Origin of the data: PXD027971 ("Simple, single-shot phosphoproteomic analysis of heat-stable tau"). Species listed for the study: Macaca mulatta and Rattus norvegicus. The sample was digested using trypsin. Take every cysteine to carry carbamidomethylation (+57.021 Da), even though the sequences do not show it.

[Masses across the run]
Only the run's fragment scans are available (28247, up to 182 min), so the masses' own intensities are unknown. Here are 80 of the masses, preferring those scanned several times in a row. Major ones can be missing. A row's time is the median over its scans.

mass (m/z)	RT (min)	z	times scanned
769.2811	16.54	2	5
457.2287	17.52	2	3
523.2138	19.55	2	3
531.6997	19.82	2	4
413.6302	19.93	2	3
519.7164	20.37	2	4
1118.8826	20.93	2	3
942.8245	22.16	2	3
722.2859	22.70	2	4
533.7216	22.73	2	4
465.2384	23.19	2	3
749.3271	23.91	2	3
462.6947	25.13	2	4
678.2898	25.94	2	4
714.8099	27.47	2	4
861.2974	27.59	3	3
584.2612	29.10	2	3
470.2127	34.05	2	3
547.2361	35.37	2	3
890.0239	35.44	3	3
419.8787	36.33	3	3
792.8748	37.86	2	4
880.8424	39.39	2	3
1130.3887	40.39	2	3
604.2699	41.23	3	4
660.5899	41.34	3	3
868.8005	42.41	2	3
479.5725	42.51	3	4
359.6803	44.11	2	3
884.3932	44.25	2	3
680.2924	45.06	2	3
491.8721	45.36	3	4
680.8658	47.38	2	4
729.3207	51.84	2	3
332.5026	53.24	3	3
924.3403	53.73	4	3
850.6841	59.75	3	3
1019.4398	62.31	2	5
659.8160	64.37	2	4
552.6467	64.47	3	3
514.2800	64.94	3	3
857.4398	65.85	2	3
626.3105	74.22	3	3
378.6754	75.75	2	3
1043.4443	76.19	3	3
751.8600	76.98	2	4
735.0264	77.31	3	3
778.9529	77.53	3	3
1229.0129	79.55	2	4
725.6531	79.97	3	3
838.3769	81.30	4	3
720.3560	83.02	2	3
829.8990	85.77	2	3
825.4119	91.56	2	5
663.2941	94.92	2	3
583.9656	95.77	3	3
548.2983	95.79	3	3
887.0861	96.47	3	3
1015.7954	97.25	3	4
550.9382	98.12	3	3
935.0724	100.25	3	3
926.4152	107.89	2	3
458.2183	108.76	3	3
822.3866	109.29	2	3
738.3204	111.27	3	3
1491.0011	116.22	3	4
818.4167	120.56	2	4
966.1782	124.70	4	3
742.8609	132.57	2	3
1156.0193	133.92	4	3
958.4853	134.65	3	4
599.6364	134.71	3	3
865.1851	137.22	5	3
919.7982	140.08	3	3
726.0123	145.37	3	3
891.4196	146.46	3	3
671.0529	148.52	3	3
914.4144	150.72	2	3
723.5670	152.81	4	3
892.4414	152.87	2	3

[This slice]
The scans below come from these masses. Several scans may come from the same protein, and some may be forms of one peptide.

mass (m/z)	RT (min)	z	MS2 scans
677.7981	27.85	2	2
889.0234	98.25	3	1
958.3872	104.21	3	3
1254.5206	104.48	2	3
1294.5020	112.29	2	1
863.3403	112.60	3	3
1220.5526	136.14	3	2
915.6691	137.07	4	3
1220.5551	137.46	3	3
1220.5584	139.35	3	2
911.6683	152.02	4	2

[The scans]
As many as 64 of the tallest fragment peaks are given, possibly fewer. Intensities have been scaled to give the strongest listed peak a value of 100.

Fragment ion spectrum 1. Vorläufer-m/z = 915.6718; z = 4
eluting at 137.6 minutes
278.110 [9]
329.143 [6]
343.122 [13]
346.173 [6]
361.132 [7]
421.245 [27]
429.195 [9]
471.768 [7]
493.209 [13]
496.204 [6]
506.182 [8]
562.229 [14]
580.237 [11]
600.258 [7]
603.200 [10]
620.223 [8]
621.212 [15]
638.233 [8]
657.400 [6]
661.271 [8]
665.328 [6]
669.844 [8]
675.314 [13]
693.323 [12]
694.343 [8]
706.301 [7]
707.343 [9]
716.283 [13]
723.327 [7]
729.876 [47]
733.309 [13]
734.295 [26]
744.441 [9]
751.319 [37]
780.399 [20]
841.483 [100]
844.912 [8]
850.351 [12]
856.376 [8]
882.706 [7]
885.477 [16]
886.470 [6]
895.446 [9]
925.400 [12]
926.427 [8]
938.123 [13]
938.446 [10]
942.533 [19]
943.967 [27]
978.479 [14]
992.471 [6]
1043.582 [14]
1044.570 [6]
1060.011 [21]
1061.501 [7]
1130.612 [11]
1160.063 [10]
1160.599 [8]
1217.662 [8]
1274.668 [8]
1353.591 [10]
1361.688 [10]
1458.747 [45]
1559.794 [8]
Suggested sequence: SGSEYNLPTFM[Oxidation]SLYS[Phospho]PTETPSGSSTTPSSGRPLK 0.99
From: Bassoon presynaptic cytomatrix protein (BSN, F7G7A7)
Peaks accounted for:
278.110 [9] (internal-YN)
329.143 [6] (internal-PSGS)
343.122 [13] (b4-H2O)
346.173 [6] (internal-PTF)
361.132 [7] (b4)
421.245 [27] (y8++)
429.195 [9] (internal-PTET)
471.768 [7] (y9++)
493.209 [13] (internal-PTFM[Oxidation])
496.204 [6] (?)
506.182 [8] (b5-H2O)
562.229 [14] (?)
580.237 [11] (internal-PTFM[Oxidation]S)
600.258 [7] (?)
603.200 [10] (?)
620.223 [8] (b6-H2O)
621.212 [15] (b6-NH3)
638.233 [8] (b6)
657.400 [6] (y6)
661.271 [8] (?)
665.328 [6] (?)
669.844 [8] (?)
675.314 [13] (?)
693.323 [12] (internal-PTFM[Oxidation]SL)
694.343 [8] (?)
706.301 [7] (?)
707.343 [9] (?)
716.283 [13] (?)
723.327 [7] (a7)
729.876 [47] (y15++)
733.309 [13] (b7-H2O)
734.295 [26] (b7-NH3)
744.441 [9] (y7)
751.319 [37] (b7)
780.399 [20] (y16++)
841.483 [100] (y8)
844.912 [8] (y17++)
850.351 [12] (?)
856.376 [8] (?)
882.706 [7] (?)
885.477 [16] (?)
886.470 [6] (?)
895.446 [9] (y18++)
925.400 [12] (?)
926.427 [8] (?)
938.123 [13] (?)
938.446 [10] (?)
942.533 [19] (y9)
943.967 [27] (y19++)
978.479 [14] (y20-H3PO4++)
992.471 [6] (?)
1043.582 [14] (y10)
1044.570 [6] (?)
1060.011 [21] (y21-H3PO4++)
1061.501 [7] (?)
1130.612 [11] (y11)
1160.063 [10] (y23-H3PO4++)
1160.599 [8] (?)
1217.662 [8] (?)
1274.668 [8] (y13)
1353.591 [10] (?)
1361.688 [10] (y14)
1458.747 [45] (y15)
1559.794 [8] (y16)

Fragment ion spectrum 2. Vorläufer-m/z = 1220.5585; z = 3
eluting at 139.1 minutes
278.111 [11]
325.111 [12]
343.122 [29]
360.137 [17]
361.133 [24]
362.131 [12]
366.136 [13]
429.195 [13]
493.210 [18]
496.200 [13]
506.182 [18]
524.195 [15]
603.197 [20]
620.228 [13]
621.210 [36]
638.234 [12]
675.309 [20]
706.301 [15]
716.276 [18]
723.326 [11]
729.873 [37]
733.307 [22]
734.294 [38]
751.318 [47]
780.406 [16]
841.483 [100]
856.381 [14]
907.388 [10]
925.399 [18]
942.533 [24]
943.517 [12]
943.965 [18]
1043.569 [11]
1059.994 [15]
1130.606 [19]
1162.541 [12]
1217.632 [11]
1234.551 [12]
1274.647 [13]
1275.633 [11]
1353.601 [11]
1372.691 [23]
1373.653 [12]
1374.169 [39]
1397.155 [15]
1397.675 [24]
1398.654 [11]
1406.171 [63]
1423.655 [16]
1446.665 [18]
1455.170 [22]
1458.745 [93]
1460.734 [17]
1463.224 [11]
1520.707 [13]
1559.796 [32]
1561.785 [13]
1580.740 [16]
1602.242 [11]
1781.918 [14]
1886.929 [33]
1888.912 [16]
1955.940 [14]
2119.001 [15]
Same neutral mass as scan 1, in a different charge state. Recurring here: scan 1's y10, y11, y13, y15, y15++, y16, y16++ and y19++.
Suggested sequence: SGSEYNLPTFM[Oxidation]SLYS[Phospho]PTETPSGSSTTPSSGRPLK 0.85 / another sequence or form 0.15
From: Bassoon presynaptic cytomatrix protein (BSN, F7G7A7)
Peaks accounted for:
278.111 [11] (internal-YN)
325.111 [12] (?)
343.122 [29] (b4-H2O)
360.137 [17] (?)
361.133 [24] (b4)
362.131 [12] (?)
366.136 [13] (?)
429.195 [13] (internal-PTET)
493.210 [18] (internal-PTFM[Oxidation])
496.200 [13] (a5)
506.182 [18] (b5-H2O)
524.195 [15] (b5)
603.197 [20] (?)
620.228 [13] (b6-H2O)
621.210 [36] (b6-NH3)
638.234 [12] (b6)
675.309 [20] (?)
706.301 [15] (?)
716.276 [18] (?)
723.326 [11] (a7)
729.873 [37] (y15++)
733.307 [22] (b7-H2O)
734.294 [38] (b7-NH3)
751.318 [47] (b7)
780.406 [16] (y16++)
841.483 [100] (y8)
856.381 [14] (?)
907.388 [10] (?)
925.399 [18] (?)
942.533 [24] (y9)
943.517 [12] (?)
943.965 [18] (y19++)
1043.569 [11] (y10)
1059.994 [15] (y21-H3PO4++)
1130.606 [19] (y11)
1162.541 [12] (?)
1217.632 [11] (y12)
1234.551 [12] (?)
1274.647 [13] (y13)
1275.633 [11] (?)
1353.601 [11] (?)
1372.691 [23] (?)
1373.653 [12] (?)
1374.169 [39] (?)
1397.155 [15] (?)
1397.675 [24] (?)
1398.654 [11] (?)
1406.171 [63] (y27-H3PO4++)
1423.655 [16] (?)
1446.665 [18] (y27-NH3++)
1455.170 [22] (y27++)
1458.745 [93] (y15)
1460.734 [17] (?)
1463.224 [11] (?)
1520.707 [13] (?)
1559.796 [32] (y16)
1561.785 [13] (?)
1580.740 [16] (?)
1602.242 [11] (?)
1781.918 [14] (?)
1886.929 [33] (y19)
1888.912 [16] (?)
1955.940 [14] (y20-H3PO4)
2119.001 [15] (y21-H3PO4)

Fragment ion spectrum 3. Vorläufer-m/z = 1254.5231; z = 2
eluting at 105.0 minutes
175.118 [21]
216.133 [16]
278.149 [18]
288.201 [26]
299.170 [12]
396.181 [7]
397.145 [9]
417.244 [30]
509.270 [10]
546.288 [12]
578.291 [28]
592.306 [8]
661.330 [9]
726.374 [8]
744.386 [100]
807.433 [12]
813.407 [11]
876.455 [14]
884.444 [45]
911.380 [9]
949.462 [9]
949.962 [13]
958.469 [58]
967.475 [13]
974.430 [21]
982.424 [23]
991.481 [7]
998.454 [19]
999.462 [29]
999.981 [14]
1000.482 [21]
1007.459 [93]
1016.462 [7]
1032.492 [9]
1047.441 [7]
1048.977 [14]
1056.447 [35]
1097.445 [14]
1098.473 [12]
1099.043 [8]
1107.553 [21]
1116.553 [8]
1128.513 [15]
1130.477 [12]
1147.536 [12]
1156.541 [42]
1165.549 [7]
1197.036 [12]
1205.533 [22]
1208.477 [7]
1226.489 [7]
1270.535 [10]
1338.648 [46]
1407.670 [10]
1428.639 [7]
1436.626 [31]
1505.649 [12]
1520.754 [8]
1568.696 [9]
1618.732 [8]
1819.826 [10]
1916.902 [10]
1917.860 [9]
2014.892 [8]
Suggested sequence: SKT[Phospho]PPSNLS[Phospho]PIEDAS[Phospho]PTEELR 0.90 / S[Phospho]KTPPSNLS[Phospho]PIEDAS[Phospho]PTEELR 0.05
Localization is not certain.
From: Bassoon presynaptic cytomatrix protein (BSN, F7G7A7)
Peaks accounted for (best match):
175.118 [21] (y1)
216.133 [16] (b2)
278.149 [18] (?)
288.201 [26] (y2)
299.170 [12] (b3-H3PO4)
396.181 [7] (?)
397.145 [9] (b3)
417.244 [30] (y3)
509.270 [10] (internal-PPSNL)
546.288 [12] (y4)
578.291 [28] (?)
592.306 [8] (?)
661.330 [9] (?)
726.374 [8] (y6-H2O)
744.386 [100] (y6)
807.433 [12] (b8-H3PO4)
813.407 [11] (y7-H3PO4)
876.455 [14] (?)
884.444 [45] (y8-H3PO4)
911.380 [9] (y7)
949.462 [9] (?)
949.962 [13] (?)
958.469 [58] (?)
967.475 [13] (?)
974.430 [21] (b9-H3PO4)
982.424 [23] (y8)
991.481 [7] (?)
998.454 [19] (?)
999.462 [29] (y9-H3PO4)
999.981 [14] (?)
1000.482 [21] (?)
1007.459 [93] (y18-H3PO4++)
1016.462 [7] (?)
1032.492 [9] (?)
1047.441 [7] (y18-H2O++)
1048.977 [14] (?)
1056.447 [35] (y18++)
1097.445 [14] (y9)
1098.473 [12] (?)
1099.043 [8] (?)
1107.553 [21] (?)
1116.553 [8] (?)
1128.513 [15] (y10-H3PO4)
1130.477 [12] (?)
1147.536 [12] (?)
1156.541 [42] (?)
1165.549 [7] (?)
1197.036 [12] (?)
1205.533 [22] (prec-H3PO4++)
1208.477 [7] (y10-H2O)
1226.489 [7] (y10)
1270.535 [10] (?)
1338.648 [46] (y12-H3PO4)
1407.670 [10] (?)
1428.639 [7] (b13-H3PO4)
1436.626 [31] (y12)
1505.649 [12] (y13-H3PO4)
1520.754 [8] (?)
1568.696 [9] (?)
1618.732 [8] (y14-H3PO4)
1819.826 [10] (?)
1916.902 [10] (?)
1917.860 [9] (?)
2014.892 [8] (?)

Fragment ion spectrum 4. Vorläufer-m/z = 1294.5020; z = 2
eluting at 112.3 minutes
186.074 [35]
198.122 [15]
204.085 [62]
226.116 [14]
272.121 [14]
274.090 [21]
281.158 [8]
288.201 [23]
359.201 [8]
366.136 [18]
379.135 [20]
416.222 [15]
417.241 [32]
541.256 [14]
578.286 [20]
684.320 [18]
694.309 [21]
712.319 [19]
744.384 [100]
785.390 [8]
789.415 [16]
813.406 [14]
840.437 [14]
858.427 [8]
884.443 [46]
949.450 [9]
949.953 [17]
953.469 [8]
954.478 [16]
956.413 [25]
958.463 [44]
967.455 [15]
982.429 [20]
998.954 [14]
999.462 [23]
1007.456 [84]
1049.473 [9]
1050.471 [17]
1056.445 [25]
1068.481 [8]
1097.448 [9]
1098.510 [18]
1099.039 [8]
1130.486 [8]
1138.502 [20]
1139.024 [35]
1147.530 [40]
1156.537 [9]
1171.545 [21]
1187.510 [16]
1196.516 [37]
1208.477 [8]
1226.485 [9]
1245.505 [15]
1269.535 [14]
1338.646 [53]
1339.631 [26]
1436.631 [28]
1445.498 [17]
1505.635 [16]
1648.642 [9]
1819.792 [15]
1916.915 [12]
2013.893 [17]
Relative to scan 3, this peptide measures about 79.96 Da heavier. The peaks in common include that scan's y2, y3, y6, y8, y9, y10, y12 and y18++.
Suggested sequence: S[Phospho]KT[Phospho]PPSNLS[Phospho]PIEDAS[Phospho]PTEELR 0.98
From: Bassoon presynaptic cytomatrix protein (BSN, F7G7A7)
Peaks accounted for:
186.074 [35] (?)
198.122 [15] (b2-H3PO4)
204.085 [62] (?)
226.116 [14] (?)
272.121 [14] (?)
274.090 [21] (?)
281.158 [8] (?)
288.201 [23] (y2)
359.201 [8] (?)
366.136 [18] (?)
379.135 [20] (b3-H3PO4)
416.222 [15] (?)
417.241 [32] (y3)
541.256 [14] (?)
578.286 [20] (?)
684.320 [18] (?)
694.309 [21] (?)
712.319 [19] (?)
744.384 [100] (y6)
785.390 [8] (?)
789.415 [16] (?)
813.406 [14] (y7-H3PO4)
840.437 [14] (?)
858.427 [8] (?)
884.443 [46] (y8-H3PO4)
949.450 [9] (?)
949.953 [17] (?)
953.469 [8] (?)
954.478 [16] (?)
956.413 [25] (?)
958.463 [44] (?)
967.455 [15] (?)
982.429 [20] (y8)
998.954 [14] (?)
999.462 [23] (y9-H3PO4)
1007.456 [84] (y18-H3PO4++)
1049.473 [9] (?)
1050.471 [17] (?)
1056.445 [25] (y18++)
1068.481 [8] (?)
1097.448 [9] (y9)
1098.510 [18] (?)
1099.039 [8] (?)
1130.486 [8] (?)
1138.502 [20] (?)
1139.024 [35] (?)
1147.530 [40] (?)
1156.537 [9] (?)
1171.545 [21] (?)
1187.510 [16] (?)
1196.516 [37] (?)
1208.477 [8] (y10-H2O)
1226.485 [9] (y10)
1245.505 [15] (prec-H3PO4++)
1269.535 [14] (?)
1338.646 [53] (y12-H3PO4)
1339.631 [26] (?)
1436.631 [28] (y12)
1445.498 [17] (?)
1505.635 [16] (y13-H3PO4)
1648.642 [9] (?)
1819.792 [15] (y16-H3PO4)
1916.915 [12] (?)
2013.893 [17] (y18-H3PO4)

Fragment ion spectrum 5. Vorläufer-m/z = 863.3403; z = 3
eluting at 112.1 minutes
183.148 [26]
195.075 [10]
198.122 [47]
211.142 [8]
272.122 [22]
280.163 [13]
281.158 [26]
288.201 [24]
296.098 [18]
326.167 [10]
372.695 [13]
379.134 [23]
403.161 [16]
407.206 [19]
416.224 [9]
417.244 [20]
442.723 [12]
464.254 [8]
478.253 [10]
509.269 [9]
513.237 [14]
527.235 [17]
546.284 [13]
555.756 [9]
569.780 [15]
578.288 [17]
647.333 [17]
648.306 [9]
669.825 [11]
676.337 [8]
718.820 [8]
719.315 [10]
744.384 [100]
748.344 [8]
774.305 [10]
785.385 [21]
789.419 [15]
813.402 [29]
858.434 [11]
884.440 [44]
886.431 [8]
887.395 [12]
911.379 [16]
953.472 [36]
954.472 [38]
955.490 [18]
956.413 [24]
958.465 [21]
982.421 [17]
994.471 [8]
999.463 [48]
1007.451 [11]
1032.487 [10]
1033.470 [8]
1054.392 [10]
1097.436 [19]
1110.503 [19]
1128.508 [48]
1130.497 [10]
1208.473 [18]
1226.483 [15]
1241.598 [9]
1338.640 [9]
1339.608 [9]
The same neutral mass as scan 4, in a different charge state and at about the same time. The peaks in common include that scan's y2, y3, y6, y8, y9 and y10.
Suggested sequence: S[Phospho]KT[Phospho]PPSNLS[Phospho]PIEDAS[Phospho]PTEELR 0.95 / S[Phospho]KTPPS[Phospho]NLS[Phospho]PIEDAS[Phospho]PTEELR 0.05
Localization is not certain.
From: Bassoon presynaptic cytomatrix protein (BSN, F7G7A7)
Peaks accounted for (best match):
183.148 [26] (internal-PI-CO)
195.075 [10] (?)
198.122 [47] (b2-H3PO4)
211.142 [8] (internal-PI)
272.122 [22] (?)
280.163 [13] (?)
281.158 [26] (?)
288.201 [24] (y2)
296.098 [18] (b2)
326.167 [10] (?)
372.695 [13] (y6++)
379.134 [23] (b3-H3PO4)
403.161 [16] (?)
407.206 [19] (y7-H3PO4++)
416.224 [9] (?)
417.244 [20] (y3)
442.723 [12] (y8-H3PO4++)
464.254 [8] (?)
478.253 [10] (?)
509.269 [9] (internal-PPSNL)
513.237 [14] (?)
527.235 [17] (?)
546.284 [13] (y4)
555.756 [9] (?)
569.780 [15] (?)
578.288 [17] (?)
647.333 [17] (y5)
648.306 [9] (?)
669.825 [11] (y12-H3PO4++)
676.337 [8] (?)
718.820 [8] (y12++)
719.315 [10] (y12++ M+1)
744.384 [100] (y6)
748.344 [8] (?)
774.305 [10] (b7-H3PO4)
785.385 [21] (?)
789.419 [15] (?)
813.402 [29] (y7-H3PO4)
858.434 [11] (?)
884.440 [44] (y8-H3PO4)
886.431 [8] (?)
887.395 [12] (b8-H3PO4)
911.379 [16] (y7)
953.472 [36] (?)
954.472 [38] (?)
955.490 [18] (?)
956.413 [24] (?)
958.465 [21] (?)
982.421 [17] (y8)
994.471 [8] (?)
999.463 [48] (y9-H3PO4)
1007.451 [11] (y18-H3PO4++)
1032.487 [10] (?)
1033.470 [8] (?)
1054.392 [10] (b9-H3PO4)
1097.436 [19] (y9)
1110.503 [19] (?)
1128.508 [48] (y10-H3PO4)
1130.497 [10] (?)
1208.473 [18] (y10-H2O)
1226.483 [15] (y10)
1241.598 [9] (y11-H3PO4)
1338.640 [9] (y12-H3PO4)
1339.608 [9] (?)

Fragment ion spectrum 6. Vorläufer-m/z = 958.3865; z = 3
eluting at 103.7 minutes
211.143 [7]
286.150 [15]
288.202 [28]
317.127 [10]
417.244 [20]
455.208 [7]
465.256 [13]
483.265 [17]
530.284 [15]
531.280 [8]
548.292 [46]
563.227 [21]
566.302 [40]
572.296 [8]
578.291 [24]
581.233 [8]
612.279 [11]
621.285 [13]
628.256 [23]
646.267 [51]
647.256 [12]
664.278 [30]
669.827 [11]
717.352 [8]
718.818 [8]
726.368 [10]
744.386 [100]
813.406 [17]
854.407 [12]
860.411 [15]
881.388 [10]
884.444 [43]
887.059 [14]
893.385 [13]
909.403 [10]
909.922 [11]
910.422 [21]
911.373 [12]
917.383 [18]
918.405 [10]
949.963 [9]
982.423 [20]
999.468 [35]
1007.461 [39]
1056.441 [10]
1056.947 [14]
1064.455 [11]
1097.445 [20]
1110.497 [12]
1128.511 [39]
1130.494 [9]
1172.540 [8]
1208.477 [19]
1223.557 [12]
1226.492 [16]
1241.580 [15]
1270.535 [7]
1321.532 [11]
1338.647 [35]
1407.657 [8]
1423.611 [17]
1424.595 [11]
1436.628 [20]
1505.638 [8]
Against scan 5, this peptide measures about 285.14 Da heavier. Shared peaks include that scan's y2, y3, y6, y7, y8, y9, y10 and y12++.
Suggested sequence: ERS[Phospho]KT[Phospho]PPSNLS[Phospho]PIEDAS[Phospho]PTEELR 0.85 / another sequence or form 0.15
From: Bassoon presynaptic cytomatrix protein (BSN, F7G7A7)
Peaks accounted for:
211.143 [7] (internal-PI)
286.150 [15] (b2)
288.202 [28] (y2)
317.127 [10] (?)
417.244 [20] (y3)
455.208 [7] (?)
465.256 [13] (?)
483.265 [17] (b4-H3PO4)
530.284 [15] (?)
531.280 [8] (?)
548.292 [46] (?)
563.227 [21] (b4-H2O)
566.302 [40] (?)
572.296 [8] (?)
578.291 [24] (?)
581.233 [8] (?)
612.279 [11] (?)
621.285 [13] (?)
628.256 [23] (?)
646.267 [51] (?)
647.256 [12] (?)
664.278 [30] (b5-H3PO4)
669.827 [11] (y12-H3PO4++)
717.352 [8] (?)
718.818 [8] (y12++)
726.368 [10] (y6-H2O)
744.386 [100] (y6)
813.406 [17] (y7-H3PO4)
854.407 [12] (?)
860.411 [15] (?)
881.388 [10] (?)
884.444 [43] (y8-H3PO4)
887.059 [14] (?)
893.385 [13] (?)
909.403 [10] (?)
909.922 [11] (?)
910.422 [21] (?)
911.373 [12] (y7)
917.383 [18] (?)
918.405 [10] (?)
949.963 [9] (?)
982.423 [20] (y8)
999.468 [35] (y9-H3PO4)
1007.461 [39] (y18-H3PO4++)
1056.441 [10] (y18++)
1056.947 [14] (y18++ M+1)
1064.455 [11] (?)
1097.445 [20] (y9)
1110.497 [12] (?)
1128.511 [39] (y10-H3PO4)
1130.494 [9] (?)
1172.540 [8] (b10-H3PO4)
1208.477 [19] (y10-H2O)
1223.557 [12] (?)
1226.492 [16] (y10)
1241.580 [15] (?)
1270.535 [7] (?)
1321.532 [11] (?)
1338.647 [35] (y12-H3PO4)
1407.657 [8] (?)
1423.611 [17] (?)
1424.595 [11] (?)
1436.628 [20] (y12)
1505.638 [8] (y13-H3PO4)

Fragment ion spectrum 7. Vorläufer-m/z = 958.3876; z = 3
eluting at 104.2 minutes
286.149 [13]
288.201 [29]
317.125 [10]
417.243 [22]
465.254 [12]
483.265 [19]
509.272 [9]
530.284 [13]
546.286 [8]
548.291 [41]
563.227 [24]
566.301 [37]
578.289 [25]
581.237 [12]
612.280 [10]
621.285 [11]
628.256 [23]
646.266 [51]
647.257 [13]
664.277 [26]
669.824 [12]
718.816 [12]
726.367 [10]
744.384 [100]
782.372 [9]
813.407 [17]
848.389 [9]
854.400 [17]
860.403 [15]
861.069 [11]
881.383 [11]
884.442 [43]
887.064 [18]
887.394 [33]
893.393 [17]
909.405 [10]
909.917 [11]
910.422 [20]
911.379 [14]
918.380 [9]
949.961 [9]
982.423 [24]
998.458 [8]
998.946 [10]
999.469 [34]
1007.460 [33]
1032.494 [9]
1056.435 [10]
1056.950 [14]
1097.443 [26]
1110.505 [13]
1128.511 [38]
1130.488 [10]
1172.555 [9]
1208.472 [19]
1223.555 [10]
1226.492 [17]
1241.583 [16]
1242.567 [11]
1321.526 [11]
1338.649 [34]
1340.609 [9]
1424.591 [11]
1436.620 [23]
The same precursor as scan 6. Shared peaks include scan 6's y6, y7, y8, y9, y10, y12, y12++ and y18++.
Suggested sequence: ERS[Phospho]KT[Phospho]PPSNLS[Phospho]PIEDAS[Phospho]PTEELR 0.75 / ERS[Phospho]KTPPS[Phospho]NLS[Phospho]PIEDAS[Phospho]PTEELR 0.05 / another sequence or form 0.20
Localization is not certain.
From: Bassoon presynaptic cytomatrix protein (BSN, F7G7A7), if the peptide is right
Peaks accounted for (best match):
286.149 [13] (b2)
288.201 [29] (y2)
317.125 [10] (?)
417.243 [22] (y3)
465.254 [12] (?)
483.265 [19] (b4-H3PO4)
509.272 [9] (internal-PPSNL)
530.284 [13] (?)
546.286 [8] (y4)
548.291 [41] (?)
563.227 [24] (b4-H2O)
566.301 [37] (?)
578.289 [25] (?)
581.237 [12] (b4)
612.280 [10] (?)
621.285 [11] (?)
628.256 [23] (?)
646.266 [51] (?)
647.257 [13] (?)
664.277 [26] (b5-H3PO4)
669.824 [12] (y12-H3PO4++)
718.816 [12] (y12++)
726.367 [10] (y6-H2O)
744.384 [100] (y6)
782.372 [9] (?)
813.407 [17] (y7-H3PO4)
848.389 [9] (?)
854.400 [17] (?)
860.403 [15] (?)
861.069 [11] (?)
881.383 [11] (?)
884.442 [43] (y8-H3PO4)
887.064 [18] (?)
887.394 [33] (?)
893.393 [17] (?)
909.405 [10] (?)
909.917 [11] (?)
910.422 [20] (?)
911.379 [14] (y7)
918.380 [9] (?)
949.961 [9] (?)
982.423 [24] (y8)
998.458 [8] (?)
998.946 [10] (?)
999.469 [34] (y9-H3PO4)
1007.460 [33] (y18-H3PO4++)
1032.494 [9] (?)
1056.435 [10] (y18++)
1056.950 [14] (?)
1097.443 [26] (y9)
1110.505 [13] (?)
1128.511 [38] (y10-H3PO4)
1130.488 [10] (?)
1172.555 [9] (?)
1208.472 [19] (y10-H2O)
1223.555 [10] (?)
1226.492 [17] (y10)
1241.583 [16] (y11-H3PO4)
1242.567 [11] (?)
1321.526 [11] (?)
1338.649 [34] (y12-H3PO4)
1340.609 [9] (?)
1424.591 [11] (?)
1436.620 [23] (y12)

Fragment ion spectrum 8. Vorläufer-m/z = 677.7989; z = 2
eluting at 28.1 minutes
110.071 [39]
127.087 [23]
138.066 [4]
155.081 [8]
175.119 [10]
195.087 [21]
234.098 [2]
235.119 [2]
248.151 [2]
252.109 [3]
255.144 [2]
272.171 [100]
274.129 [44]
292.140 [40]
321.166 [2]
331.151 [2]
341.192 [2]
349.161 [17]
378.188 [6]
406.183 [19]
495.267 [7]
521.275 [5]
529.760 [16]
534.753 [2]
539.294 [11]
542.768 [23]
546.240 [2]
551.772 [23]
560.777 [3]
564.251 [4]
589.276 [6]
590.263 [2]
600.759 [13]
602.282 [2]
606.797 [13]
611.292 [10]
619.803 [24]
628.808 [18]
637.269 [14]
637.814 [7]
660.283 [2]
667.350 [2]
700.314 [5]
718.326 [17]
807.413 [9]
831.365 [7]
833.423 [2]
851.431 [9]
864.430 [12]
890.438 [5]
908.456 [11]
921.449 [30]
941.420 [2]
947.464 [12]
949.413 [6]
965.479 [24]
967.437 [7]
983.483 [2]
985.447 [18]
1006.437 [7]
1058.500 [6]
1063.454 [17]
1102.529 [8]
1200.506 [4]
Suggested sequence: GPHGGPSQPTS[Phospho]PR 0.98
From: Bassoon presynaptic cytomatrix protein (BSN, F7G7A7)
Peaks accounted for:
110.071 [39] (immonium H)
127.087 [23] (a2)
138.066 [4] (?)
155.081 [8] (b2)
175.119 [10] (y1)
195.087 [21] (internal-HG)
234.098 [2] (?)
235.119 [2] (internal-PH)
248.151 [2] (?)
252.109 [3] (internal-HGG)
255.144 [2] (y2-NH3)
272.171 [100] (y2)
274.129 [44] (b3-H2O)
292.140 [40] (b3)
321.166 [2] (a4)
331.151 [2] (b4-H2O)
341.192 [2] (y3-H3PO4)
349.161 [17] (b4)
378.188 [6] (a5)
406.183 [19] (b5)
495.267 [7] (?)
521.275 [5] (?)
529.760 [16] (?)
534.753 [2] (?)
539.294 [11] (y5-H3PO4)
542.768 [23] (?)
546.240 [2] (?)
551.772 [23] (y11-H3PO4++)
560.777 [3] (?)
564.251 [4] (?)
589.276 [6] (?)
590.263 [2] (b7)
600.759 [13] (y11++)
602.282 [2] (?)
606.797 [13] (?)
611.292 [10] (?)
619.803 [24] (?)
628.808 [18] (prec-H3PO4++)
637.269 [14] (y5)
637.814 [7] (?)
660.283 [2] (?)
667.350 [2] (y6-H3PO4)
700.314 [5] (b8-H2O)
718.326 [17] (b8)
807.413 [9] (?)
831.365 [7] (?)
833.423 [2] (?)
851.431 [9] (y8-H3PO4)
864.430 [12] (?)
890.438 [5] (?)
908.456 [11] (y9-H3PO4)
921.449 [30] (?)
941.420 [2] (?)
947.464 [12] (?)
949.413 [6] (y8)
965.479 [24] (y10-H3PO4)
967.437 [7] (?)
983.483 [2] (?)
985.447 [18] (b11-H3PO4)
1006.437 [7] (y9)
1058.500 [6] (?)
1063.454 [17] (y10)
1102.529 [8] (y11-H3PO4)
1200.506 [4] (y11)

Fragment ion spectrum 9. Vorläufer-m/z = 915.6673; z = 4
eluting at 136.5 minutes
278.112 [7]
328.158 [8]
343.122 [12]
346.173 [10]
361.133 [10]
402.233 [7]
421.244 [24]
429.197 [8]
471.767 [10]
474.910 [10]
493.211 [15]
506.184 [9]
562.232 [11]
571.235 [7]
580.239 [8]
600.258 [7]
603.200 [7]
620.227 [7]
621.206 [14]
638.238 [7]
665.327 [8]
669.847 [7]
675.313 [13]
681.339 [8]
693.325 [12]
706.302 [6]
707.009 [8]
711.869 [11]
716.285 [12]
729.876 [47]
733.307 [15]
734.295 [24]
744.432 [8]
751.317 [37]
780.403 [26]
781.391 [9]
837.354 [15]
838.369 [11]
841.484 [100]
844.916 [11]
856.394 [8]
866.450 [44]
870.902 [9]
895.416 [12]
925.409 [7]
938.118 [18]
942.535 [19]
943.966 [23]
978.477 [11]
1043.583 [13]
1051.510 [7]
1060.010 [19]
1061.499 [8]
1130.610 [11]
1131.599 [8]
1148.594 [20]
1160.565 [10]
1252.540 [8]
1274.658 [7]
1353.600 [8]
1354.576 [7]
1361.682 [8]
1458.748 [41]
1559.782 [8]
Same neutral mass as scan 2, at another charge, but 3 min earlier. Recurring here: that scan's y10, y11, y13, y15, y15++, y16, y16++ and y19++.
Suggested sequence: SGSEYNLPTFM[Oxidation]SLYS[Phospho]PTETPSGSSTTPSSGRPLK 0.90
From: Bassoon presynaptic cytomatrix protein (BSN, F7G7A7)
Peaks accounted for:
278.112 [7] (internal-YN)
328.158 [8] (?)
343.122 [12] (b4-H2O)
346.173 [10] (internal-PTF)
361.133 [10] (b4)
402.233 [7] (?)
421.244 [24] (y8++)
429.197 [8] (internal-PTET)
471.767 [10] (y9++)
474.910 [10] (?)
493.211 [15] (internal-PTFM[Oxidation])
506.184 [9] (b5-H2O)
562.232 [11] (?)
571.235 [7] (?)
580.239 [8] (internal-PTFM[Oxidation]S)
600.258 [7] (?)
603.200 [7] (?)
620.227 [7] (b6-H2O)
621.206 [14] (b6-NH3)
638.238 [7] (b6)
665.327 [8] (?)
669.847 [7] (?)
675.313 [13] (?)
681.339 [8] (y14++)
693.325 [12] (internal-PTFM[Oxidation]SL)
706.302 [6] (?)
707.009 [8] (?)
711.869 [11] (?)
716.285 [12] (?)
729.876 [47] (y15++)
733.307 [15] (b7-H2O)
734.295 [24] (b7-NH3)
744.432 [8] (y7)
751.317 [37] (b7)
780.403 [26] (y16++)
781.391 [9] (?)
837.354 [15] (?)
838.369 [11] (?)
841.484 [100] (y8)
844.916 [11] (y17++)
856.394 [8] (?)
866.450 [44] (?)
870.902 [9] (?)
895.416 [12] (?)
925.409 [7] (?)
938.118 [18] (?)
942.535 [19] (y9)
943.966 [23] (y19++)
978.477 [11] (y20-H3PO4++)
1043.583 [13] (y10)
1051.510 [7] (?)
1060.010 [19] (y21-H3PO4++)
1061.499 [8] (?)
1130.610 [11] (y11)
1131.599 [8] (?)
1148.594 [20] (?)
1160.565 [10] (?)
1252.540 [8] (?)
1274.658 [7] (y13)
1353.600 [8] (?)
1354.576 [7] (?)
1361.682 [8] (y14)
1458.748 [41] (y15)
1559.782 [8] (y16)

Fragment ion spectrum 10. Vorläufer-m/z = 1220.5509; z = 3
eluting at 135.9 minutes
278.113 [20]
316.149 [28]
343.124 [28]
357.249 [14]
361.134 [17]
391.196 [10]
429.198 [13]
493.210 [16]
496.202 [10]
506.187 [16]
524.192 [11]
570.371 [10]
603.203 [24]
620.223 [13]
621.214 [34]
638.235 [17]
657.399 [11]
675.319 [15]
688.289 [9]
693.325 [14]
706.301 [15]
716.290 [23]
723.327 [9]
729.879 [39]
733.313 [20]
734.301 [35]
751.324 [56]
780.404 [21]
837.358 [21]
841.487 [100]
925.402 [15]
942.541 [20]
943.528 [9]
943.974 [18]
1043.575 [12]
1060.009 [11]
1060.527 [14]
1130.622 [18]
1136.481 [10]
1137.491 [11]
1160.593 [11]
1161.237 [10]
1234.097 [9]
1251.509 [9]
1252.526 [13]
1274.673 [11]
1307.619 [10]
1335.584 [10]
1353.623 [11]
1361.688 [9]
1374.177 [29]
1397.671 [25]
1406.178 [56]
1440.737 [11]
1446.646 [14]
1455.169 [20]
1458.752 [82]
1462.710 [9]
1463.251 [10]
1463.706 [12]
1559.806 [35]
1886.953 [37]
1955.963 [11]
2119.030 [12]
Same neutral mass as scan 9, at another charge. Recurring here: scan 9's y11, y13, y14, y15, y15++, y16, y16++ and y19++.
Suggested sequence: SGSEYNLPTFM[Oxidation]SLYS[Phospho]PTETPSGSSTTPSSGRPLK 0.95
From: Bassoon presynaptic cytomatrix protein (BSN, F7G7A7)
Peaks accounted for:
278.113 [20] (internal-YN)
316.149 [28] (?)
343.124 [28] (b4-H2O)
357.249 [14] (y3)
361.134 [17] (b4)
391.196 [10] (internal-YNL)
429.198 [13] (internal-PTET)
493.210 [16] (internal-PTFM[Oxidation])
496.202 [10] (a5)
506.187 [16] (b5-H2O)
524.192 [11] (b5)
570.371 [10] (y5)
603.203 [24] (?)
620.223 [13] (b6-H2O)
621.214 [34] (b6-NH3)
638.235 [17] (b6)
657.399 [11] (y6)
675.319 [15] (?)
688.289 [9] (?)
693.325 [14] (internal-PTFM[Oxidation]SL)
706.301 [15] (?)
716.290 [23] (?)
723.327 [9] (a7)
729.879 [39] (y15++)
733.313 [20] (b7-H2O)
734.301 [35] (b7-NH3)
751.324 [56] (b7)
780.404 [21] (y16++)
837.358 [21] (?)
841.487 [100] (y8)
925.402 [15] (?)
942.541 [20] (y9)
943.528 [9] (?)
943.974 [18] (y19++)
1043.575 [12] (y10)
1060.009 [11] (y21-H3PO4++)
1060.527 [14] (?)
1130.622 [18] (y11)
1136.481 [10] (?)
1137.491 [11] (?)
1160.593 [11] (?)
1161.237 [10] (?)
1234.097 [9] (?)
1251.509 [9] (?)
1252.526 [13] (?)
1274.673 [11] (y13)
1307.619 [10] (?)
1335.584 [10] (?)
1353.623 [11] (?)
1361.688 [9] (y14)
1374.177 [29] (?)
1397.671 [25] (?)
1406.178 [56] (y27-H3PO4++)
1440.737 [11] (y15-H2O)
1446.646 [14] (y27-NH3++)
1455.169 [20] (y27++)
1458.752 [82] (y15)
1462.710 [9] (y28-H3PO4++)
1463.251 [10] (?)
1463.706 [12] (?)
1559.806 [35] (y16)
1886.953 [37] (y19)
1955.963 [11] (y20-H3PO4)
2119.030 [12] (y21-H3PO4)

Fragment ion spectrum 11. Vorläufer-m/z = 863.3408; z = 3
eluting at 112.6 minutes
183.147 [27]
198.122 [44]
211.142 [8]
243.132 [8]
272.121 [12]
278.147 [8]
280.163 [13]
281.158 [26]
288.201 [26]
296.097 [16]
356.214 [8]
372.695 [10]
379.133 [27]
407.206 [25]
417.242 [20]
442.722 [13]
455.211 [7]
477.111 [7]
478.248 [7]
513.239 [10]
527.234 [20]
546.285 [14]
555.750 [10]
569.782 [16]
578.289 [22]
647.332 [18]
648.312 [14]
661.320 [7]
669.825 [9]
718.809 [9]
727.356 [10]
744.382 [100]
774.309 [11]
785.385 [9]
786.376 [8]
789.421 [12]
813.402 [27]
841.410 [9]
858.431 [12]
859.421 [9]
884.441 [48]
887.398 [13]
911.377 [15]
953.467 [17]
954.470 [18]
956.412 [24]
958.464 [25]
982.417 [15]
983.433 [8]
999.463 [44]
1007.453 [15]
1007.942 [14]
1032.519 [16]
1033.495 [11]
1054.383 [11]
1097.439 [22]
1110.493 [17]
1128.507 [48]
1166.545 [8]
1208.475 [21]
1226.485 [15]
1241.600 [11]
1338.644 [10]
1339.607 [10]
Same precursor as scan 5. Shared peaks include that scan's y5, y6, y6++, y7, y8, y9, y10 and y12++.
Suggested sequence: S[Phospho]KT[Phospho]PPSNLS[Phospho]PIEDAS[Phospho]PTEELR 0.98
From: Bassoon presynaptic cytomatrix protein (BSN, F7G7A7)
Peaks accounted for:
183.147 [27] (internal-PI-CO)
198.122 [44] (b2-H3PO4)
211.142 [8] (internal-PI)
243.132 [8] (internal-IE)
272.121 [12] (?)
278.147 [8] (?)
280.163 [13] (?)
281.158 [26] (?)
288.201 [26] (y2)
296.097 [16] (b2)
356.214 [8] (?)
372.695 [10] (y6++)
379.133 [27] (b3-H3PO4)
407.206 [25] (y7-H3PO4++)
417.242 [20] (y3)
442.722 [13] (y8-H3PO4++)
455.211 [7] (internal-PIED)
477.111 [7] (b3)
478.248 [7] (?)
513.239 [10] (?)
527.234 [20] (?)
546.285 [14] (y4)
555.750 [10] (?)
569.782 [16] (?)
578.289 [22] (?)
647.332 [18] (y5)
648.312 [14] (?)
661.320 [7] (?)
669.825 [9] (y12-H3PO4++)
718.809 [9] (y12++)
727.356 [10] (y6-NH3)
744.382 [100] (y6)
774.309 [11] (b7-H3PO4)
785.385 [9] (?)
786.376 [8] (?)
789.421 [12] (?)
813.402 [27] (y7-H3PO4)
841.410 [9] (?)
858.431 [12] (?)
859.421 [9] (?)
884.441 [48] (y8-H3PO4)
887.398 [13] (b8-H3PO4)
911.377 [15] (y7)
953.467 [17] (?)
954.470 [18] (?)
956.412 [24] (?)
958.464 [25] (?)
982.417 [15] (y8)
983.433 [8] (?)
999.463 [44] (y9-H3PO4)
1007.453 [15] (y18-H3PO4++)
1007.942 [14] (?)
1032.519 [16] (?)
1033.495 [11] (?)
1054.383 [11] (b9-H3PO4)
1097.439 [22] (y9)
1110.493 [17] (?)
1128.507 [48] (y10-H3PO4)
1166.545 [8] (?)
1208.475 [21] (y10-H2O)
1226.485 [15] (y10)
1241.600 [11] (y11-H3PO4)
1338.644 [10] (y12-H3PO4)
1339.607 [10] (?)

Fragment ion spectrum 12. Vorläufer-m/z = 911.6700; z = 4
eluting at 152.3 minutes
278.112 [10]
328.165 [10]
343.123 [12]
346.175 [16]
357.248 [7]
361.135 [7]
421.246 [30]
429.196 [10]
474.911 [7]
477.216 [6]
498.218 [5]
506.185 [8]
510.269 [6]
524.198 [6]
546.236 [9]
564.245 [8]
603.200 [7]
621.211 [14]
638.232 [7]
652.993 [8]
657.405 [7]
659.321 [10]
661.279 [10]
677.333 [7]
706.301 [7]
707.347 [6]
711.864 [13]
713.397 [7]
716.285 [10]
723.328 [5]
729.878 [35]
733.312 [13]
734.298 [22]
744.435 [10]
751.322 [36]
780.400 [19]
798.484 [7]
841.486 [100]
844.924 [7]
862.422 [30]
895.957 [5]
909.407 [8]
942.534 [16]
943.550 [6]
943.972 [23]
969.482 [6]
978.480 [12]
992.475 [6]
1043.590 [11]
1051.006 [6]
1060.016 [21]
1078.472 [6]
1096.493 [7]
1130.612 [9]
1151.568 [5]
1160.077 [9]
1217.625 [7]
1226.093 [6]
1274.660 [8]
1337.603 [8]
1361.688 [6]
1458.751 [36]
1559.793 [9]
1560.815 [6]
Relative to scan 10, the neutral mass is about 15.98 Da lighter. Shared peaks include that scan's y11, y13, y14, y15, y15++, y16, y16++ and y19++.
Suggested sequence: SGSEYNLPTFMSLYS[Phospho]PTETPSGSSTTPSSGRPLK 0.99
From: Bassoon presynaptic cytomatrix protein (BSN, F7G7A7)
Peaks accounted for:
278.112 [10] (internal-YN)
328.165 [10] (internal-PTF-H2O)
343.123 [12] (b4-H2O)
346.175 [16] (internal-PTF)
357.248 [7] (y3)
361.135 [7] (b4)
421.246 [30] (y8++)
429.196 [10] (internal-PTET)
474.911 [7] (?)
477.216 [6] (internal-PTFM)
498.218 [5] (?)
506.185 [8] (b5-H2O)
510.269 [6] (?)
524.198 [6] (b5)
546.236 [9] (?)
564.245 [8] (internal-PTFMS)
603.200 [7] (?)
621.211 [14] (b6-NH3)
638.232 [7] (b6)
652.993 [8] (?)
657.405 [7] (y6)
659.321 [10] (?)
661.279 [10] (?)
677.333 [7] (internal-PTFMSL)
706.301 [7] (?)
707.347 [6] (?)
711.864 [13] (?)
713.397 [7] (?)
716.285 [10] (?)
723.328 [5] (a7)
729.878 [35] (y15++)
733.312 [13] (b7-H2O)
734.298 [22] (b7-NH3)
744.435 [10] (y7)
751.322 [36] (b7)
780.400 [19] (y16++)
798.484 [7] (?)
841.486 [100] (y8)
844.924 [7] (y17++)
862.422 [30] (?)
895.957 [5] (?)
909.407 [8] (?)
942.534 [16] (y9)
943.550 [6] (?)
943.972 [23] (y19++)
969.482 [6] (?)
978.480 [12] (y20-H3PO4++)
992.475 [6] (?)
1043.590 [11] (y10)
1051.006 [6] (?)
1060.016 [21] (y21-H3PO4++)
1078.472 [6] (b10-H2O)
1096.493 [7] (b10)
1130.612 [9] (y11)
1151.568 [5] (?)
1160.077 [9] (y23-H3PO4++)
1217.625 [7] (?)
1226.093 [6] (?)
1274.660 [8] (y13)
1337.603 [8] (?)
1361.688 [6] (y14)
1458.751 [36] (y15)
1559.793 [9] (y16)
1560.815 [6] (?)

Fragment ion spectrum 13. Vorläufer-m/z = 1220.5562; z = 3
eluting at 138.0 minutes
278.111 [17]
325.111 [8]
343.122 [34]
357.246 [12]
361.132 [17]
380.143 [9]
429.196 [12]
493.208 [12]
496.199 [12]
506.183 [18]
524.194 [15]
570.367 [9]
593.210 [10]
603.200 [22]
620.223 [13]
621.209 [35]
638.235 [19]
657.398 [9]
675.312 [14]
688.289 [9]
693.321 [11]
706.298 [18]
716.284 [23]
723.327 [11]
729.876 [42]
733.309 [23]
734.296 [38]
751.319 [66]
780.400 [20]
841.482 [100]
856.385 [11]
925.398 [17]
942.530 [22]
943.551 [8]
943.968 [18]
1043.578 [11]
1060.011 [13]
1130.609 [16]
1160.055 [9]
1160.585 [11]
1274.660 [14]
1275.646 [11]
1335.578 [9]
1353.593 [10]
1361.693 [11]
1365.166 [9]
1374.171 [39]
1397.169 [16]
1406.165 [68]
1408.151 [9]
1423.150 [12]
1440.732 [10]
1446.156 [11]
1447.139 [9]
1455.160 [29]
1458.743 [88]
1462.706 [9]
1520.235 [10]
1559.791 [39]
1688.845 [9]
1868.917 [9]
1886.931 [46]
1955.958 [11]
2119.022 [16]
The same neutral mass as scan 9, at another charge. Shared peaks include scan 9's y11, y13, y14, y15, y15++, y16, y16++ and y19++.
Suggested sequence: SGSEYNLPTFM[Oxidation]SLYS[Phospho]PTETPSGSSTTPSSGRPLK 0.98
From: Bassoon presynaptic cytomatrix protein (BSN, F7G7A7)
Peaks accounted for:
278.111 [17] (internal-YN)
325.111 [8] (?)
343.122 [34] (b4-H2O)
357.246 [12] (y3)
361.132 [17] (b4)
380.143 [9] (internal-SEY)
429.196 [12] (internal-PTET)
493.208 [12] (internal-PTFM[Oxidation])
496.199 [12] (a5)
506.183 [18] (b5-H2O)
524.194 [15] (b5)
570.367 [9] (y5)
593.210 [10] (?)
603.200 [22] (?)
620.223 [13] (b6-H2O)
621.209 [35] (b6-NH3)
638.235 [19] (b6)
657.398 [9] (y6)
675.312 [14] (?)
688.289 [9] (?)
693.321 [11] (internal-PTFM[Oxidation]SL)
706.298 [18] (?)
716.284 [23] (?)
723.327 [11] (a7)
729.876 [42] (y15++)
733.309 [23] (b7-H2O)
734.296 [38] (b7-NH3)
751.319 [66] (b7)
780.400 [20] (y16++)
841.482 [100] (y8)
856.385 [11] (?)
925.398 [17] (?)
942.530 [22] (y9)
943.551 [8] (?)
943.968 [18] (y19++)
1043.578 [11] (y10)
1060.011 [13] (y21-H3PO4++)
1130.609 [16] (y11)
1160.055 [9] (?)
1160.585 [11] (?)
1274.660 [14] (y13)
1275.646 [11] (?)
1335.578 [9] (?)
1353.593 [10] (?)
1361.693 [11] (y14)
1365.166 [9] (?)
1374.171 [39] (?)
1397.169 [16] (?)
1406.165 [68] (y27-H3PO4++)
1408.151 [9] (?)
1423.150 [12] (y27-CH4SO++)
1440.732 [10] (y15-H2O)
1446.156 [11] (y27-H2O++)
1447.139 [9] (?)
1455.160 [29] (y27++)
1458.743 [88] (y15)
1462.706 [9] (y28-H3PO4++)
1520.235 [10] (?)
1559.791 [39] (y16)
1688.845 [9] (y17)
1868.917 [9] (y19-H2O)
1886.931 [46] (y19)
1955.958 [11] (y20-H3PO4)
2119.022 [16] (y21-H3PO4)

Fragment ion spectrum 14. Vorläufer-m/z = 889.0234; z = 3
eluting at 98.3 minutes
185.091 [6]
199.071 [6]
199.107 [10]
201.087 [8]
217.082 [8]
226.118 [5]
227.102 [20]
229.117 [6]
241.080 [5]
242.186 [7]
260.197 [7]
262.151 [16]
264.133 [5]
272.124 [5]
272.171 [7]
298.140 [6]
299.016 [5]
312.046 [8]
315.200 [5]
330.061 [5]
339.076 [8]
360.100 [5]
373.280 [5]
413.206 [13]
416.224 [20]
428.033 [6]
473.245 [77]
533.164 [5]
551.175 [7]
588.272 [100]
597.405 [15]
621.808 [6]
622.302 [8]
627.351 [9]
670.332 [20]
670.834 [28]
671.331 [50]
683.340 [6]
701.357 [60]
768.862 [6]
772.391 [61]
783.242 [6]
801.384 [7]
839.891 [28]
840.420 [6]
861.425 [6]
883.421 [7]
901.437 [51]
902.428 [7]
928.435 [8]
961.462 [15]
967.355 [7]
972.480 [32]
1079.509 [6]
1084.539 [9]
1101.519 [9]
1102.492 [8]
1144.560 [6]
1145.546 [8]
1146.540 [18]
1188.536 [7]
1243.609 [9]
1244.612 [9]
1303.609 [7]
Suggested sequence: SSCSEYSPSPS[Phospho]LDSEAEALDGGPSR 0.35 / SSCSEYS[Phospho]PSPSLDSEAEALDGGPSR 0.25 / SSCSEYSPSPSLDS[Phospho]EAEALDGGPSR 0.15 / SSCSEYSPS[Phospho]PSLDSEAEALDGGPSR 0.10 / another sequence or form 0.15
Localization is not certain.
From: Bassoon presynaptic cytomatrix protein (BSN, F7G7A7)
Peaks accounted for (best match):
185.091 [6] (internal-SP)
199.071 [6] (internal-SE-H2O)
199.107 [10] (?)
201.087 [8] (internal-EA)
217.082 [8] (internal-SE)
226.118 [5] (?)
227.102 [20] (?)
229.117 [6] (internal-LD)
241.080 [5] (?)
242.186 [7] (?)
260.197 [7] (?)
262.151 [16] (y2)
264.133 [5] (?)
272.124 [5] (internal-SPS)
272.171 [7] (?)
298.140 [6] (?)
299.016 [5] (?)
312.046 [8] (?)
315.200 [5] (?)
330.061 [5] (?)
339.076 [8] (?)
360.100 [5] (?)
373.280 [5] (?)
413.206 [13] (?)
416.224 [20] (y4)
428.033 [6] (?)
473.245 [77] (y5)
533.164 [5] (b5-H2O)
551.175 [7] (b5)
588.272 [100] (y6)
597.405 [15] (?)
621.808 [6] (?)
622.302 [8] (?)
627.351 [9] (?)
670.332 [20] (?)
670.834 [28] (?)
671.331 [50] (?)
683.340 [6] (y7-H2O)
701.357 [60] (y7)
768.862 [6] (?)
772.391 [61] (y8)
783.242 [6] (?)
801.384 [7] (?)
839.891 [28] (?)
840.420 [6] (?)
861.425 [6] (?)
883.421 [7] (y9-H2O)
901.437 [51] (y9)
902.428 [7] (?)
928.435 [8] (?)
961.462 [15] (?)
967.355 [7] (b9-H2O)
972.480 [32] (y10)
1079.509 [6] (?)
1084.539 [9] (?)
1101.519 [9] (y11)
1102.492 [8] (?)
1144.560 [6] (?)
1145.546 [8] (?)
1146.540 [18] (?)
1188.536 [7] (y12)
1243.609 [9] (?)
1244.612 [9] (?)
1303.609 [7] (?)

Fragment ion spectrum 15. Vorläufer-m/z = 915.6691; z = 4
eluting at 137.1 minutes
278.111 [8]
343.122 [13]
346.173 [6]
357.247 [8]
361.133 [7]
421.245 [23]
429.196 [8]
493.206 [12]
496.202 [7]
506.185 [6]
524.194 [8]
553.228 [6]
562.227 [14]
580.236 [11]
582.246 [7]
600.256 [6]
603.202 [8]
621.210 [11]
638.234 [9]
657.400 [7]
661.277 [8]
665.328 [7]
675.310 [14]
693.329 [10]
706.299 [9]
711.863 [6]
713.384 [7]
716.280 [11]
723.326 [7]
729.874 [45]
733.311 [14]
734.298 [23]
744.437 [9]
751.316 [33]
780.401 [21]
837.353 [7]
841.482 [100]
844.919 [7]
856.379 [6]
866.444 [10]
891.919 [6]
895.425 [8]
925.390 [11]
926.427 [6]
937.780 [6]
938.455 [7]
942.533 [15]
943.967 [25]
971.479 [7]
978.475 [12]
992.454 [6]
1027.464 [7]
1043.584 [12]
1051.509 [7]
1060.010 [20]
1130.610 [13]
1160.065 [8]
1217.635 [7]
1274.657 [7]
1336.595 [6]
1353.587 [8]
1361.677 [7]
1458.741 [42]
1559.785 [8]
Same neutral mass as scan 13, at another charge. Recurring here: that scan's y11, y13, y14, y15, y15++, y16, y16++ and y19++.
Suggested sequence: SGSEYNLPTFM[Oxidation]SLYS[Phospho]PTETPSGSSTTPSSGRPLK 0.99
From: Bassoon presynaptic cytomatrix protein (BSN, F7G7A7)
Peaks accounted for:
278.111 [8] (internal-YN)
343.122 [13] (b4-H2O)
346.173 [6] (internal-PTF)
357.247 [8] (y3)
361.133 [7] (b4)
421.245 [23] (y8++)
429.196 [8] (internal-PTET)
493.206 [12] (internal-PTFM[Oxidation])
496.202 [7] (a5)
506.185 [6] (b5-H2O)
524.194 [8] (b5)
553.228 [6] (?)
562.227 [14] (?)
580.236 [11] (internal-PTFM[Oxidation]S)
582.246 [7] (?)
600.256 [6] (?)
603.202 [8] (?)
621.210 [11] (b6-NH3)
638.234 [9] (b6)
657.400 [7] (y6)
661.277 [8] (?)
665.328 [7] (?)
675.310 [14] (?)
693.329 [10] (?)
706.299 [9] (?)
711.863 [6] (?)
713.384 [7] (?)
716.280 [11] (?)
723.326 [7] (a7)
729.874 [45] (y15++)
733.311 [14] (b7-H2O)
734.298 [23] (b7-NH3)
744.437 [9] (y7)
751.316 [33] (b7)
780.401 [21] (y16++)
837.353 [7] (?)
841.482 [100] (y8)
844.919 [7] (y17++)
856.379 [6] (?)
866.444 [10] (?)
891.919 [6] (?)
895.425 [8] (?)
925.390 [11] (?)
926.427 [6] (?)
937.780 [6] (?)
938.455 [7] (?)
942.533 [15] (y9)
943.967 [25] (y19++)
971.479 [7] (?)
978.475 [12] (y20-H3PO4++)
992.454 [6] (?)
1027.464 [7] (y20++)
1043.584 [12] (y10)
1051.509 [7] (?)
1060.010 [20] (y21-H3PO4++)
1130.610 [13] (y11)
1160.065 [8] (y23-H3PO4++)
1217.635 [7] (y12)
1274.657 [7] (y13)
1336.595 [6] (?)
1353.587 [8] (?)
1361.677 [7] (y14)
1458.741 [42] (y15)
1559.785 [8] (y16)

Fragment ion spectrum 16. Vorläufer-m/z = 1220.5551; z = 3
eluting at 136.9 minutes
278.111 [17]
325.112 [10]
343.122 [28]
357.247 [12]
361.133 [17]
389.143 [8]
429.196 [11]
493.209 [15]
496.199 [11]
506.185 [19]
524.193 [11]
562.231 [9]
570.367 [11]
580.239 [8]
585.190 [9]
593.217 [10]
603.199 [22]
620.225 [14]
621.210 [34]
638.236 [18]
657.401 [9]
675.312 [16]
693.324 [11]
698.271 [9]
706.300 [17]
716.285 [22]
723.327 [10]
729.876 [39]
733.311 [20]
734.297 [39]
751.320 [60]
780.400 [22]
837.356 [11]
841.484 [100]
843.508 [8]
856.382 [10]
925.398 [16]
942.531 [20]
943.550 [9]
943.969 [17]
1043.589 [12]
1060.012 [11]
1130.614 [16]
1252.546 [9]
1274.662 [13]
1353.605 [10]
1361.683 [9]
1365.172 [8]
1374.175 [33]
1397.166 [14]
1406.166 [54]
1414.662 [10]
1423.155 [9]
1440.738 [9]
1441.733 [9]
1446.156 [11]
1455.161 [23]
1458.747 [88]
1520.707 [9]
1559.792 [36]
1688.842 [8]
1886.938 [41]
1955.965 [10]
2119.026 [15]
The same precursor as scan 13. Shared peaks include scan 13's y15, y15++, y16, y16++, y17, y19, y19++ and y27++.
Suggested sequence: SGSEYNLPTFM[Oxidation]SLYS[Phospho]PTETPSGSSTTPSSGRPLK 0.95
From: Bassoon presynaptic cytomatrix protein (BSN, F7G7A7)
Peaks accounted for:
278.111 [17] (internal-YN)
325.112 [10] (?)
343.122 [28] (b4-H2O)
357.247 [12] (y3)
361.133 [17] (b4)
389.143 [8] (?)
429.196 [11] (internal-PTET)
493.209 [15] (internal-PTFM[Oxidation])
496.199 [11] (a5)
506.185 [19] (b5-H2O)
524.193 [11] (b5)
562.231 [9] (?)
570.367 [11] (y5)
580.239 [8] (internal-PTFM[Oxidation]S)
585.190 [9] (?)
593.217 [10] (?)
603.199 [22] (?)
620.225 [14] (b6-H2O)
621.210 [34] (b6-NH3)
638.236 [18] (b6)
657.401 [9] (y6)
675.312 [16] (?)
693.324 [11] (internal-PTFM[Oxidation]SL)
698.271 [9] (?)
706.300 [17] (?)
716.285 [22] (?)
723.327 [10] (a7)
729.876 [39] (y15++)
733.311 [20] (b7-H2O)
734.297 [39] (b7-NH3)
751.320 [60] (b7)
780.400 [22] (y16++)
837.356 [11] (?)
841.484 [100] (y8)
843.508 [8] (?)
856.382 [10] (?)
925.398 [16] (?)
942.531 [20] (y9)
943.550 [9] (?)
943.969 [17] (y19++)
1043.589 [12] (?)
1060.012 [11] (y21-H3PO4++)
1130.614 [16] (y11)
1252.546 [9] (?)
1274.662 [13] (y13)
1353.605 [10] (?)
1361.683 [9] (y14)
1365.172 [8] (?)
1374.175 [33] (?)
1397.166 [14] (?)
1406.166 [54] (y27-H3PO4++)
1414.662 [10] (?)
1423.155 [9] (y27-CH4SO++)
1440.738 [9] (y15-H2O)
1441.733 [9] (y15-H2O M+1)
1446.156 [11] (y27-H2O++)
1455.161 [23] (y27++)
1458.747 [88] (y15)
1520.707 [9] (?)
1559.792 [36] (y16)
1688.842 [8] (y17)
1886.938 [41] (y19)
1955.965 [10] (y20-H3PO4)
2119.026 [15] (y21-H3PO4)

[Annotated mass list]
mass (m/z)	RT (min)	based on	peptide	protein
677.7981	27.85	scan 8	GPHGGPSQPTS[Phospho]PR	BSN
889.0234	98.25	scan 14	SSCSEYSPSPS[Phospho]LDSEAEALDGGPSR (site uncertain)	BSN
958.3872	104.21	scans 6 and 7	ERS[Phospho]KT[Phospho]PPSNLS[Phospho]PIEDAS[Phospho]PTEELR	BSN
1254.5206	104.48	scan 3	SKT[Phospho]PPSNLS[Phospho]PIEDAS[Phospho]PTEELR (site uncertain)	BSN
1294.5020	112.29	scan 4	S[Phospho]KT[Phospho]PPSNLS[Phospho]PIEDAS[Phospho]PTEELR	BSN
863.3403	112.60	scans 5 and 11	S[Phospho]KT[Phospho]PPSNLS[Phospho]PIEDAS[Phospho]PTEELR	BSN
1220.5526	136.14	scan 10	SGSEYNLPTFM[Oxidation]SLYS[Phospho]PTETPSGSSTTPSSGRPLK	BSN
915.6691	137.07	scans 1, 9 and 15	SGSEYNLPTFM[Oxidation]SLYS[Phospho]PTETPSGSSTTPSSGRPLK	BSN
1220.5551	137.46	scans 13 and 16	SGSEYNLPTFM[Oxidation]SLYS[Phospho]PTETPSGSSTTPSSGRPLK	BSN
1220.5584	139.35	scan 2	SGSEYNLPTFM[Oxidation]SLYS[Phospho]PTETPSGSSTTPSSGRPLK	BSN
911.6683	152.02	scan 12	SGSEYNLPTFMSLYS[Phospho]PTETPSGSSTTPSSGRPLK	BSN

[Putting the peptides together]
- Scans 1, 2, 3, 4, 5, 6, 8, 9, 10, 11, 12, 13, 14, 15 and 16: 5 peptides of Bassoon presynaptic cytomatrix protein (BSN, F7G7A7). These scans cover residues 868-890, 901-925, 929-962 and 990-1002 of its 3722 residues. Scan 7 may belong here too.